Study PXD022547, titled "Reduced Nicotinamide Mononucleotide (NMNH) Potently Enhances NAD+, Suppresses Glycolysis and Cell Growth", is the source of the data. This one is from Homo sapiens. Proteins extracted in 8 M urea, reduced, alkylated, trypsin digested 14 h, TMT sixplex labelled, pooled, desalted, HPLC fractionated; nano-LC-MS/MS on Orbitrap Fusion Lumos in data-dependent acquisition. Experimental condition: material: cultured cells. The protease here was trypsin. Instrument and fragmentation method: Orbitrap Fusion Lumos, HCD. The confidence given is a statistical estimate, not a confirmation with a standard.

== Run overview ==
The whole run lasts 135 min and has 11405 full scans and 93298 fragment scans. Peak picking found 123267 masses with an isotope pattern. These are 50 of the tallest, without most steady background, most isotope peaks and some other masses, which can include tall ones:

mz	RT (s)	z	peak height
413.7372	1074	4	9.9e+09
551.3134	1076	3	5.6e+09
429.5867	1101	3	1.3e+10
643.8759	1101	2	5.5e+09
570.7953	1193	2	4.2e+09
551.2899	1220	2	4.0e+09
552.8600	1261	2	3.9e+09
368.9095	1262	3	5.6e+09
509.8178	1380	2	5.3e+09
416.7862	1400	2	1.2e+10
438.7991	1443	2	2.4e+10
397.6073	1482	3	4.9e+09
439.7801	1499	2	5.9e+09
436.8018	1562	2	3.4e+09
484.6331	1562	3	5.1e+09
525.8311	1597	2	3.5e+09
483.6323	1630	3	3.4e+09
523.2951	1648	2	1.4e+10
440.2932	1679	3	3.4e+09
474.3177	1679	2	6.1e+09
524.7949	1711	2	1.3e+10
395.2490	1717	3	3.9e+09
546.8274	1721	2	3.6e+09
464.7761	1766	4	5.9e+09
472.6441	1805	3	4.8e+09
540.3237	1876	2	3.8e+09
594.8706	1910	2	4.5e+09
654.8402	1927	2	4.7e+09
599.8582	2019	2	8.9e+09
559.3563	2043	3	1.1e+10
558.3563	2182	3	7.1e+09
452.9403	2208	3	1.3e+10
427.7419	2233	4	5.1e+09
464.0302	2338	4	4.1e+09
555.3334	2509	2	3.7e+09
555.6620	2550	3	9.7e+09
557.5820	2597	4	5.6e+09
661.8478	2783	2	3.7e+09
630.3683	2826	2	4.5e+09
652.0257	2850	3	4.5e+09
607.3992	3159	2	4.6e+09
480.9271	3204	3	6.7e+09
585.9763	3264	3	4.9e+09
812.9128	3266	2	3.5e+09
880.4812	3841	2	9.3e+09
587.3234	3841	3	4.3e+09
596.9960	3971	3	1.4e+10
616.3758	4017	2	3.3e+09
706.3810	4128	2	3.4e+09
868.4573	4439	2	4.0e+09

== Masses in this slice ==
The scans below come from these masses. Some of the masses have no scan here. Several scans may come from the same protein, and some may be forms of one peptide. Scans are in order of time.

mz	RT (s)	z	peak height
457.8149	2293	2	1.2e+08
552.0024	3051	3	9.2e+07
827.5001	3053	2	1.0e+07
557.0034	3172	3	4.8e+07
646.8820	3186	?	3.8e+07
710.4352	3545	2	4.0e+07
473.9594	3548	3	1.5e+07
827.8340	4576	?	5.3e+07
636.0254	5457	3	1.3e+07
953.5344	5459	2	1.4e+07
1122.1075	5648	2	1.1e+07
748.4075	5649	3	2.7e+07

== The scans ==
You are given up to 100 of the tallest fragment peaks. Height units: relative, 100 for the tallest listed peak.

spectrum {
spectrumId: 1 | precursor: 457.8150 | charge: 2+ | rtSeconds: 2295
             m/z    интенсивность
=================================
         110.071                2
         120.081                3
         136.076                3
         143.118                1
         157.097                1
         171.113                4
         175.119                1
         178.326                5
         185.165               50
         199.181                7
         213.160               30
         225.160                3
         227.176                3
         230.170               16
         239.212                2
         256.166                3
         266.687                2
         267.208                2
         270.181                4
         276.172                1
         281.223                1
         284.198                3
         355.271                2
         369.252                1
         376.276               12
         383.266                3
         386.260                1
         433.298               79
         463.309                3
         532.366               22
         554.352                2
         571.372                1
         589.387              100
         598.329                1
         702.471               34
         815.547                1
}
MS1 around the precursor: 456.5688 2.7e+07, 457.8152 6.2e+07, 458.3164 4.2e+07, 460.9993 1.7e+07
Call: VLIGVGK[TMT6plex]
P(correct): 99%
Close rivals: none
Protein: Splicing factor 3B subunit 3 (SF3B3, Q15393)
Fragment assignments: 376.276 = y(1); 433.298 = y(2); 532.366 = y(3); 589.387 = y(4); 702.471 = y(5); 213.160 = b(2); 383.266 = b(4); 185.165 = a(2); 355.271 = a(4); 143.118 = internal IG-CO; 157.097 = internal GV; 171.113 = internal IG; 199.181 = internal LI-CO; 227.176 = internal LI; 270.181 = internal IGV; 284.198 = internal LIG; 230.170 = tag ion

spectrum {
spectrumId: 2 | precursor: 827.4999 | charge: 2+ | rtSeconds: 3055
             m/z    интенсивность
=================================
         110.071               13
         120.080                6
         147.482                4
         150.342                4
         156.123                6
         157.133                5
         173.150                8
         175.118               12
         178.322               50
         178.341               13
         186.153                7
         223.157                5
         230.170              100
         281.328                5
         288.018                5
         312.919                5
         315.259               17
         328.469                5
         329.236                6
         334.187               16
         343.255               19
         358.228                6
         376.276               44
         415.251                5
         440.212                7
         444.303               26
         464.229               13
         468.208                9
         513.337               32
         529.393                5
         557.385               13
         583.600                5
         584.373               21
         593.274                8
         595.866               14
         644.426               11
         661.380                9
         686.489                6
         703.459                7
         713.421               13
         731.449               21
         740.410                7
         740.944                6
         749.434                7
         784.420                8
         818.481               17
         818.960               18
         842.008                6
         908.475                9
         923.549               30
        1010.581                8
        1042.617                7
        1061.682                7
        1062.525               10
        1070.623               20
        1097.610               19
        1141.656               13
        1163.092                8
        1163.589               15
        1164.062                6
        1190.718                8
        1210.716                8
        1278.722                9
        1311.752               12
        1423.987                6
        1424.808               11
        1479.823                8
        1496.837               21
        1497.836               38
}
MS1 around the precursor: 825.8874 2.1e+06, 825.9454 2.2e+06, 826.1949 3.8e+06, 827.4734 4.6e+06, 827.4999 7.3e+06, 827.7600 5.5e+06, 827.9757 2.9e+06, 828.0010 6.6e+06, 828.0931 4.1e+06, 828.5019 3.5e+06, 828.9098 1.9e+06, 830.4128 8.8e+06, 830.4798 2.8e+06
Call: [TMT6plex]-LTISSPLEAHK[TMT6plex]
P(correct): 99%
Close rivals: none
Protein: Splicing factor 3B subunit 3 (SF3B3, Q15393)
Fragment assignments: 376.276 = y(1); 513.337 = y(2); 584.373 = y(3); 713.421 = y(4); 923.549 = y(6); 1010.581 = y(7); 1097.610 = y(8); 1210.716 = y(9); 1311.752 = y(10); 343.255 = b(1); 444.303 = b(2); 557.385 = b(3); 644.426 = b(4); 731.449 = b(5); 1070.623 = b(8); 1141.656 = b(9); 1278.722 = b(10); 315.259 = a(1); 529.393 = a(3); 703.459 = a(5); 818.481 = parent-H2O(2+); 110.071 = Imm-H; 230.170 = tag ion

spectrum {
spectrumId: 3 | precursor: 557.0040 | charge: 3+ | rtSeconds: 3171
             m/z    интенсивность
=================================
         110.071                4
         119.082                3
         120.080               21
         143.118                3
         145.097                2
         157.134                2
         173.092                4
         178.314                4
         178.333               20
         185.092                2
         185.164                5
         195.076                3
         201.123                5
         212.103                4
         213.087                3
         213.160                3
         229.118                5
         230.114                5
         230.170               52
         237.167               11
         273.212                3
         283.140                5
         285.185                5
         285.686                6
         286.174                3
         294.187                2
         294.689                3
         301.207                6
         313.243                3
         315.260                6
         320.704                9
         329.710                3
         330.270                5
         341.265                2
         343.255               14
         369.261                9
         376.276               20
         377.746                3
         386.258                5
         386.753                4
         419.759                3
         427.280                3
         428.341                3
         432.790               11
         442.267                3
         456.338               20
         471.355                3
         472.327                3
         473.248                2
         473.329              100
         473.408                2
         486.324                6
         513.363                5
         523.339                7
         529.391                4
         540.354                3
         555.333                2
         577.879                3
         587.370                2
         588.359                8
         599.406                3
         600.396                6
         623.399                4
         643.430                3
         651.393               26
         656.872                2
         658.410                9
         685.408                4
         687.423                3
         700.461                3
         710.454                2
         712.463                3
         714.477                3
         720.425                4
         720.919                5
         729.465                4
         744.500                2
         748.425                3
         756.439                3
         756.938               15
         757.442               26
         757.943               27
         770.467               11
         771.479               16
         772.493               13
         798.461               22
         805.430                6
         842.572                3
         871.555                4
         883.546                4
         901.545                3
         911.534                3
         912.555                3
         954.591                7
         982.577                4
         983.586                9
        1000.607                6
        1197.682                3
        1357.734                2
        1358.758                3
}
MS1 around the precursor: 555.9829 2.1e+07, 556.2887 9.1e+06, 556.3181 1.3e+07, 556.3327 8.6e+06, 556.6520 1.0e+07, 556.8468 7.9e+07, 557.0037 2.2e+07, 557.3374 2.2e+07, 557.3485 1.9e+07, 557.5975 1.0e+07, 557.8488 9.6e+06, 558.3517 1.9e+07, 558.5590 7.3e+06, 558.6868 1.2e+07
Call: RIVPGQFLAVDPK[TMT6plex]
P(correct): 99%
Close rivals: none
Protein: Splicing factor 3B subunit 3 (SF3B3, Q15393)
Fragment assignments: 376.276 = y(1); 473.329 = y(2); 237.167 = y(2)(2+); 588.359 = y(3); 687.423 = y(4); 871.555 = y(6); 369.261 = b(3); 523.339 = b(5); 651.393 = b(6); 798.461 = b(7); 911.534 = b(8); 982.577 = b(9); 286.174 = y(3)-NH3(2+); 1000.607 = y(7)-H2O; 341.265 = a(3); 623.399 = a(6); 770.467 = a(7); 883.546 = a(8); 954.591 = a(9); 283.140 = internal PGQ; 120.080 = Imm-F; 230.170 = tag ion

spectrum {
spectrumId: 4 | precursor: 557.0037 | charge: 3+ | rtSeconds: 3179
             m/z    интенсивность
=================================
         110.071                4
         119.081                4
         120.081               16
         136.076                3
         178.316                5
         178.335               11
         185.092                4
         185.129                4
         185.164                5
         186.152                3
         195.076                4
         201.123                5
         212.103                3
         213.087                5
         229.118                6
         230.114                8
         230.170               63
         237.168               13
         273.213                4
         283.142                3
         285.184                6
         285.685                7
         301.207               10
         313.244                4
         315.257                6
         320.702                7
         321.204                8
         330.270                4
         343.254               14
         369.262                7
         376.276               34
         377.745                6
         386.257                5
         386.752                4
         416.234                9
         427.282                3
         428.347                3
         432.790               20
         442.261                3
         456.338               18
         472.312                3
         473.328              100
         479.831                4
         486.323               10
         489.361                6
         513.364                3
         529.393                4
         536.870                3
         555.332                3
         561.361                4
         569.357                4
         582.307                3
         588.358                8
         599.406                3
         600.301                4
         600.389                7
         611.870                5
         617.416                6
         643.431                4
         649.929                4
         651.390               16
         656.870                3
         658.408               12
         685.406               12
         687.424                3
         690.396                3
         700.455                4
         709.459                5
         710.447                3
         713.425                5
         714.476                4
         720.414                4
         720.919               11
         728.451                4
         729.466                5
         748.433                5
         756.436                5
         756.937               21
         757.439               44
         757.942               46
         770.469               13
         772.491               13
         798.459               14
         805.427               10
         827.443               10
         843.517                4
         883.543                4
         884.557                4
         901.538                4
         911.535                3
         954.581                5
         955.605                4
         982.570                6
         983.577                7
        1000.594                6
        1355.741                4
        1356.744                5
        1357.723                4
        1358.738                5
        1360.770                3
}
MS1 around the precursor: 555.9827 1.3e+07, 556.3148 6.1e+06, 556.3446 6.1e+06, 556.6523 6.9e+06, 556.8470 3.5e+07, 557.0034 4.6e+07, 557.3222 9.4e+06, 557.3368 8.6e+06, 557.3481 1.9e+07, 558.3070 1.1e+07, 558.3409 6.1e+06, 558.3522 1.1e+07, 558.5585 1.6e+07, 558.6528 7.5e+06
The same precursor as scan 3 and at about the same time. Recurring here: scan 3's b(7), b(8), b(9), y(1), y(2), y(2)(2+), y(3) and y(4).
Call: RIVPGQFLAVDPK[TMT6plex]
P(correct): 99%
Close rivals: none
Protein: Splicing factor 3B subunit 3 (SF3B3, Q15393)
Fragment assignments: 376.276 = y(1); 473.328 = y(2); 237.168 = y(2)(2+); 588.358 = y(3); 687.424 = y(4); 369.262 = b(3); 651.390 = b(6); 798.459 = b(7); 911.535 = b(8); 982.570 = b(9); 1000.594 = y(7)-H2O; 748.433 = y(12)-NH3(2+); 770.469 = a(7); 283.142 = internal PGQ; 120.081 = Imm-F; 230.170 = tag ion; 983.577 = b(9)+i

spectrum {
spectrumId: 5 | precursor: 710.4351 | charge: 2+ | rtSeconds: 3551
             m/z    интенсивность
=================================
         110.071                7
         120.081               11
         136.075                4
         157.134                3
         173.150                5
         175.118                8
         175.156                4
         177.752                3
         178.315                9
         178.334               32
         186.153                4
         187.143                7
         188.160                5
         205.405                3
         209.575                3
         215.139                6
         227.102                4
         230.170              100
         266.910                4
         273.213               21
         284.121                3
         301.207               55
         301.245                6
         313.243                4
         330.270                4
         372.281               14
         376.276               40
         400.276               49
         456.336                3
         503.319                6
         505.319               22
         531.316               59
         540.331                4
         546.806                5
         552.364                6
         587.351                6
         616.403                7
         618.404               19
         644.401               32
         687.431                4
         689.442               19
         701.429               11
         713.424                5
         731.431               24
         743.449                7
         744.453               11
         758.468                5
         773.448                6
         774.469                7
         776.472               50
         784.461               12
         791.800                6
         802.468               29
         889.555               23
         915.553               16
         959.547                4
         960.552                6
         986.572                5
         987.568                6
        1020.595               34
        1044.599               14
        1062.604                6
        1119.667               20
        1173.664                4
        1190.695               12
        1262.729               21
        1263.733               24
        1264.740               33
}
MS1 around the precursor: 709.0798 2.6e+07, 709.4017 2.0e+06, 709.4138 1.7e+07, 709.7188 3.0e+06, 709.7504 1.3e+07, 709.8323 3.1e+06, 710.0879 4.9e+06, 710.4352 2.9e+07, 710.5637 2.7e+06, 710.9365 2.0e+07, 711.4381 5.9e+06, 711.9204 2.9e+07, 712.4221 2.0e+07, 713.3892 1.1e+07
Call: [TMT6plex]-AVMISAIEK[TMT6plex]
P(correct): 99%
Close rivals: none
Protein: Splicing factor 3B subunit 3 (SF3B3, Q15393)
Fragment assignments: 376.276 = y(1); 505.319 = y(2); 618.404 = y(3); 689.442 = y(4); 776.472 = y(5); 889.555 = y(6); 1020.595 = y(7); 1119.667 = y(8); 301.207 = b(1); 400.276 = b(2); 531.316 = b(3); 644.401 = b(4); 731.431 = b(5); 802.468 = b(6); 915.553 = b(7); 1044.599 = b(8); 758.468 = y(5)-H2O; 713.424 = b(5)-H2O; 784.461 = b(6)-H2O; 273.213 = a(1); 372.281 = a(2); 503.319 = a(3); 616.403 = a(4); 774.469 = a(6); 701.429 = parent-H2O(2+); 230.170 = tag ion

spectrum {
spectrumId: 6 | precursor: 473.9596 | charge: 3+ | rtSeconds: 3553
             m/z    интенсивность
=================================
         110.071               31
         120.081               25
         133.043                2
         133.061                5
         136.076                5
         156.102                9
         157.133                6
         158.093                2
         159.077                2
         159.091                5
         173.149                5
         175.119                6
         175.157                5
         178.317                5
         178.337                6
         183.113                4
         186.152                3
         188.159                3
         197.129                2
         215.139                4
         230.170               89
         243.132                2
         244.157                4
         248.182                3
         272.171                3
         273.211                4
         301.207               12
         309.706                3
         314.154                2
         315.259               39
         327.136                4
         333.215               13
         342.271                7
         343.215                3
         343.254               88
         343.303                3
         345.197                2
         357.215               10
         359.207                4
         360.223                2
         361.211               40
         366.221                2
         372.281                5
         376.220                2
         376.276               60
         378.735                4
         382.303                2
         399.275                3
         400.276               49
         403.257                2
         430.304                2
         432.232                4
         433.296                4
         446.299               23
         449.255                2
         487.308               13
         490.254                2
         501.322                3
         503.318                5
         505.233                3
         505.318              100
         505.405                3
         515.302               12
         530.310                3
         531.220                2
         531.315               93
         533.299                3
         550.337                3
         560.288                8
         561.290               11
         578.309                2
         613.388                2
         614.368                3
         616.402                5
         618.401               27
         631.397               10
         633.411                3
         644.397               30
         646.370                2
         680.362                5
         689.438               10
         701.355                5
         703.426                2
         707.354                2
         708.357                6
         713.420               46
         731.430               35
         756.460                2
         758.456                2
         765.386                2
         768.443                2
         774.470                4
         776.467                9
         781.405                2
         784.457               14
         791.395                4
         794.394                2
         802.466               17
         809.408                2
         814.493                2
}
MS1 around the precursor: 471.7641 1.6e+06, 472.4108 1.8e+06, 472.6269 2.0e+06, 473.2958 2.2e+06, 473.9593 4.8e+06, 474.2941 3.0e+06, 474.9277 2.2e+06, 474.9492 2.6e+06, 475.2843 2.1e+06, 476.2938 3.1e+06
The same neutral mass as scan 5, in a different charge state and at about the same time. The peaks in common include that scan's b(4), b(5), b(6), y(1), y(2), y(3), y(4) and y(5).
Call: [TMT6plex]-AVMISAIEK[TMT6plex]
P(correct): 99%
Close rivals: none
Protein: Splicing factor 3B subunit 3 (SF3B3, Q15393)
Fragment assignments: 376.276 = y(1); 505.318 = y(2); 618.401 = y(3); 309.706 = y(3)(2+); 689.438 = y(4); 776.467 = y(5); 301.207 = b(1); 400.276 = b(2); 531.315 = b(3); 644.397 = b(4); 731.430 = b(5); 802.466 = b(6); 487.308 = y(2)-H2O; 244.157 = y(2)-H2O(2+); 758.456 = y(5)-H2O; 713.420 = b(5)-H2O; 784.457 = b(6)-H2O; 273.211 = a(1); 372.281 = a(2); 503.318 = a(3); 616.402 = a(4); 774.470 = a(6); 159.077 = internal SA; 215.139 = internal IE-CO; 243.132 = internal IE; 230.170 = tag ion

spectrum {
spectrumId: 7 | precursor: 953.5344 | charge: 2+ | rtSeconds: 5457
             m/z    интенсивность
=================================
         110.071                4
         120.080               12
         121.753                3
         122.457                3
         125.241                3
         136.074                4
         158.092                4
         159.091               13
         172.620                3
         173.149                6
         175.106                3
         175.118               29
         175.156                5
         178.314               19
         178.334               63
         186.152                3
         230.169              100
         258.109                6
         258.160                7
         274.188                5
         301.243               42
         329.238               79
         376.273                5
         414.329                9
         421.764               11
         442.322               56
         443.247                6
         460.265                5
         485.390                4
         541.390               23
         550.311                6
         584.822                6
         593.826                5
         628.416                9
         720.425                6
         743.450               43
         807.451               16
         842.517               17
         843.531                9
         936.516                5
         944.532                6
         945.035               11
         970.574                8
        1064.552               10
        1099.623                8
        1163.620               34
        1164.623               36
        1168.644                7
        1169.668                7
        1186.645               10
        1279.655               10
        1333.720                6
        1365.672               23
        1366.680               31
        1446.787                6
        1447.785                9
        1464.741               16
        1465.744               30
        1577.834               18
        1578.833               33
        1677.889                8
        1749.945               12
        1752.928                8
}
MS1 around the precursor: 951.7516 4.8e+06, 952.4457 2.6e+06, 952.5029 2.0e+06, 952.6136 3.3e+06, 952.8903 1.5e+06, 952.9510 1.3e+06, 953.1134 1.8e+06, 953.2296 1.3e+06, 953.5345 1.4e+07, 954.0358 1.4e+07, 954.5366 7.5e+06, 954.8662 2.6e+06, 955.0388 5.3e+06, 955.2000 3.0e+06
Call: [TMT6plex]-VIVSDVQESFIWVR
P(correct): 99%
Close rivals: none
Protein: Splicing factor 3B subunit 3 (SF3B3, Q15393)
Fragment assignments: 175.118 = y(1); 274.188 = y(2); 460.265 = y(3); 720.425 = y(5); 807.451 = y(6); 1064.552 = y(8); 1163.620 = y(9); 1365.672 = y(11); 1464.741 = y(12); 1577.834 = y(13); 329.238 = b(1); 442.322 = b(2); 541.390 = b(3); 628.416 = b(4); 743.450 = b(5); 842.517 = b(6); 970.574 = b(7); 1099.623 = b(8); 1186.645 = b(9); 1333.720 = b(10); 1446.787 = b(11); 158.092 = y(1)-NH3; 1168.644 = b(9)-H2O; 301.243 = a(1); 414.329 = a(2); 944.532 = parent-H2O(2+); 258.109 = internal QE; 120.080 = Imm-F; 159.091 = Imm-W; 230.169 = tag ion; 945.035 = parent-H2O(2+)+i; 1164.623 = y(9)+i; 1366.680 = y(11)+i; 1447.785 = b(11)+i; 1578.833 = y(13)+i

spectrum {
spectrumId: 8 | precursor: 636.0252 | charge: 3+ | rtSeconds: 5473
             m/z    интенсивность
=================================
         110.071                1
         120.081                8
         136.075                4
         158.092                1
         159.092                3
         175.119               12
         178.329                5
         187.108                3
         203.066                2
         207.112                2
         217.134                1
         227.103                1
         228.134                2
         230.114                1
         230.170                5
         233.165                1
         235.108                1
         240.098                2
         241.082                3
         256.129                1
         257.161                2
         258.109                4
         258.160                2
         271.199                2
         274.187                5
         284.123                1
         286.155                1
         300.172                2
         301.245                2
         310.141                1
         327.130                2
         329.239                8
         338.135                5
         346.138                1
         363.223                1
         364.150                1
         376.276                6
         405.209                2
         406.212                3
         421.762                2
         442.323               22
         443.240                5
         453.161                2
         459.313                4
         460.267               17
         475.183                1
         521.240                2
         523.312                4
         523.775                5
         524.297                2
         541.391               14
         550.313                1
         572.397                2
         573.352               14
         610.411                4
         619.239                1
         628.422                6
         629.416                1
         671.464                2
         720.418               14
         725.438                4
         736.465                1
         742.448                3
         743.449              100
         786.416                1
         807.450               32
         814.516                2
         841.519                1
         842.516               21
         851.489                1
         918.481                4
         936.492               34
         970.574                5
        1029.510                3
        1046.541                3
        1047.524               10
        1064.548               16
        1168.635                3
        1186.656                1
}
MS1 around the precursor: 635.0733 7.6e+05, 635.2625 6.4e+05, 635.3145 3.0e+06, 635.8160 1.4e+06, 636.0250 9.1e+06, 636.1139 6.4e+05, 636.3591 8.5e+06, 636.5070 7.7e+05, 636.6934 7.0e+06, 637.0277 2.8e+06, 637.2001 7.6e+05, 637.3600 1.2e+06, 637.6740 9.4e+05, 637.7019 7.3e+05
The same neutral mass as scan 7, at another charge and at about the same time. Recurring here: scan 7's b(7), b(9), y(1), y(2), y(3), y(5), y(6) and y(8).
Call: [TMT6plex]-VIVSDVQESFIWVR
P(correct): 99%
Close rivals: none
Protein: Splicing factor 3B subunit 3 (SF3B3, Q15393)
Fragment assignments: 175.119 = y(1); 274.187 = y(2); 460.267 = y(3); 573.352 = y(4); 720.418 = y(5); 807.450 = y(6); 936.492 = y(7); 1064.548 = y(8); 329.239 = b(1); 442.323 = b(2); 541.391 = b(3); 628.422 = b(4); 743.449 = b(5); 842.516 = b(6); 970.574 = b(7); 1186.656 = b(9); 158.092 = y(1)-NH3; 257.161 = y(2)-NH3; 443.240 = y(3)-NH3; 918.481 = y(7)-H2O; 1046.541 = y(8)-H2O; 1047.524 = y(8)-NH3; 523.775 = y(8)-H2O(2+); 610.411 = b(4)-H2O; 725.438 = b(5)-H2O; 1168.635 = b(9)-H2O; 301.245 = a(1); 187.108 = internal VS; 203.066 = internal SD; 207.112 = internal SF-CO; 228.134 = internal VQ; 230.114 = internal QE-CO; 235.108 = internal SF; 240.098 = internal QE-H2O; 258.109 = internal QE; 258.160 = internal WV-CO; 286.155 = internal WV; 300.172 = internal IW; 346.138 = internal ESF-H2O; 364.150 = internal ESF; 120.081 = Imm-F; 159.092 = Imm-W; 230.170 = tag ion

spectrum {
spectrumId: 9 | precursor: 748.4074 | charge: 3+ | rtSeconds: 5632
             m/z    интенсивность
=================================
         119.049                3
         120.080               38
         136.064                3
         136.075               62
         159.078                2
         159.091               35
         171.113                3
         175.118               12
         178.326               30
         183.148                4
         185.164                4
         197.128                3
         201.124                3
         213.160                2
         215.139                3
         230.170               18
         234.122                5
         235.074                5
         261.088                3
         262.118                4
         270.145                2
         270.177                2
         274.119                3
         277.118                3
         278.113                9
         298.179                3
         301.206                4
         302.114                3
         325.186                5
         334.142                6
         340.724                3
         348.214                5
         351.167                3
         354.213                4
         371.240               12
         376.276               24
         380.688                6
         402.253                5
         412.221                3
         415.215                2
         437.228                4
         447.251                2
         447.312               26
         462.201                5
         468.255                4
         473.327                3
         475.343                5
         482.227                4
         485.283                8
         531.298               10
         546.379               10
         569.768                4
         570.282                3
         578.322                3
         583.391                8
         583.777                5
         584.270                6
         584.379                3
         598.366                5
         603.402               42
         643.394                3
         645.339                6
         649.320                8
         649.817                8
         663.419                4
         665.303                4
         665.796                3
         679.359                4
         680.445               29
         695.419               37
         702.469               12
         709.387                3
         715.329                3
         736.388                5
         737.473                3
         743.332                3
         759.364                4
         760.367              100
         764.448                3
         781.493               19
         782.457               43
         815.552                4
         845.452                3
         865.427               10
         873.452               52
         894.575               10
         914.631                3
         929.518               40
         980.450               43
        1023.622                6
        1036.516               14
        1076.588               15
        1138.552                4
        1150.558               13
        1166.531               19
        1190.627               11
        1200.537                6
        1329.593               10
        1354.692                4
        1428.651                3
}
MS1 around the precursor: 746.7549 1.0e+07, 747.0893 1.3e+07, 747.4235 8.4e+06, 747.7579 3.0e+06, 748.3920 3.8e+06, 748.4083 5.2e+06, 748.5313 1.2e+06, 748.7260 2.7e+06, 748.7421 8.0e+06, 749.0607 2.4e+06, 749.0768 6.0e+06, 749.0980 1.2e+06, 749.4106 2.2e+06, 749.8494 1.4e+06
Call: [TMT6plex]-FSNTGEDWYVLVGVAK[TMT6plex]
P(correct): 99%
Close rivals: none
Protein: Splicing factor 3B subunit 3 (SF3B3, Q15393)
Fragment assignments: 376.276 = y(1); 447.312 = y(2); 546.379 = y(3); 603.402 = y(4); 702.469 = y(5); 815.552 = y(6); 914.631 = y(7); 679.359 = b(4); 736.388 = b(5); 865.427 = b(6); 980.450 = b(7); 1166.531 = b(8); 1329.593 = b(9); 1428.651 = b(10); 120.080 = Imm-F; 136.075 = Imm-Y; 159.091 = Imm-W; 230.170 = tag ion

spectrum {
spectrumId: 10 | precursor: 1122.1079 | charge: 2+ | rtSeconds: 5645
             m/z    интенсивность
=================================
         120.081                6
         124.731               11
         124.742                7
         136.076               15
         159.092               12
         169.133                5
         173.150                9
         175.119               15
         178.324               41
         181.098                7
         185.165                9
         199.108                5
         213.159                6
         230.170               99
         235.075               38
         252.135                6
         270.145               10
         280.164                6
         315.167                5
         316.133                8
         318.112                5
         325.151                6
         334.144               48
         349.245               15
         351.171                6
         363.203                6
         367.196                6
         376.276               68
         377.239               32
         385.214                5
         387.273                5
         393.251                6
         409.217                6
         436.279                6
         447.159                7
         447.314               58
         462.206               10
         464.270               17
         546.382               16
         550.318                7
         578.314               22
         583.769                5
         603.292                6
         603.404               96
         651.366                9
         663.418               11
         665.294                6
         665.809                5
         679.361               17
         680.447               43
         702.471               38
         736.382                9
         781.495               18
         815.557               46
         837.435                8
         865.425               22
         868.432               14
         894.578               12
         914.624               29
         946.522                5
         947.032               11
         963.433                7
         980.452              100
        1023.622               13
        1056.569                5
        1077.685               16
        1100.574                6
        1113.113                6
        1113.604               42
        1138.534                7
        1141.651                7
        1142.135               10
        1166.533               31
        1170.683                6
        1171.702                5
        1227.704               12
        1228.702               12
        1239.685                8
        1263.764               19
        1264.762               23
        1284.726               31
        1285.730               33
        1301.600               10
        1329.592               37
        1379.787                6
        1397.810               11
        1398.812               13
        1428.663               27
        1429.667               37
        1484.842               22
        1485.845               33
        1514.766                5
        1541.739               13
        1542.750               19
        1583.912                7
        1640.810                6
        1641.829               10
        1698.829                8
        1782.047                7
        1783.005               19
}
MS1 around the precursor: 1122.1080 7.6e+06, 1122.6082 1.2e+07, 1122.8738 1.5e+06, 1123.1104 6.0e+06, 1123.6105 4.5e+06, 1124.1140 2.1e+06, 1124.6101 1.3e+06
The same neutral mass as scan 9, in a different charge state and at about the same time. The peaks in common include that scan's b(10), y(1), y(2), y(3), y(4), y(5), y(6) and y(7).
Call: [TMT6plex]-FSNTGEDWYVLVGVAK[TMT6plex]
P(correct): 99%
Close rivals: none
Protein: Splicing factor 3B subunit 3 (SF3B3, Q15393)
Fragment assignments: 376.276 = y(1); 447.314 = y(2); 546.382 = y(3); 603.404 = y(4); 702.471 = y(5); 815.557 = y(6); 914.624 = y(7); 1077.685 = y(8); 1263.764 = y(9); 377.239 = b(1); 464.270 = b(2); 578.314 = b(3); 679.361 = b(4); 736.382 = b(5); 865.425 = b(6); 980.452 = b(7); 1166.533 = b(8); 1329.592 = b(9); 1428.663 = b(10); 1541.739 = b(11); 1640.810 = b(12); 963.433 = b(7)-NH3; 349.245 = a(1); 436.279 = a(2); 550.318 = a(3); 651.366 = a(4); 837.435 = a(6); 1138.534 = a(8); 1301.600 = a(9); 1113.113 = parent-H2O(2+); 1113.604 = parent-NH3(2+); 185.165 = internal VL-CO; 213.159 = internal VL; 120.081 = Imm-F; 136.076 = Imm-Y; 159.092 = Imm-W; 230.170 = tag ion; 1264.762 = y(9)+i; 1429.667 = b(10)+i; 1542.750 = b(11)+i

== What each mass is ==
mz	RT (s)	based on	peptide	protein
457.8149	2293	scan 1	VLIGVGK[TMT6plex]	SF3B3
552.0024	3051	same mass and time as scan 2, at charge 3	[TMT6plex]-LTISSPLEAHK[TMT6plex]	SF3B3
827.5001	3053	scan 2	[TMT6plex]-LTISSPLEAHK[TMT6plex]	SF3B3
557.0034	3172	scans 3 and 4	RIVPGQFLAVDPK[TMT6plex]	SF3B3
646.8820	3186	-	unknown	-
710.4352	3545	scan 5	[TMT6plex]-AVMISAIEK[TMT6plex]	SF3B3
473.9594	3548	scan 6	[TMT6plex]-AVMISAIEK[TMT6plex]	SF3B3
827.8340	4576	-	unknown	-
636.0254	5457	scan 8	[TMT6plex]-VIVSDVQESFIWVR	SF3B3
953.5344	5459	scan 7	[TMT6plex]-VIVSDVQESFIWVR	SF3B3
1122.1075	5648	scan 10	[TMT6plex]-FSNTGEDWYVLVGVAK[TMT6plex]	SF3B3
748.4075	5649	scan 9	[TMT6plex]-FSNTGEDWYVLVGVAK[TMT6plex]	SF3B3

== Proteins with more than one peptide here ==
- Scans 1, 2, 3, 4, 5, 6, 7, 8, 9 and 10: 6 peptides of Splicing factor 3B subunit 3 (SF3B3, Q15393). These scans cover residues 114-126, 129-137, 152-162, 896-911, 959-965 and 1000-1013 of its 1217 residues.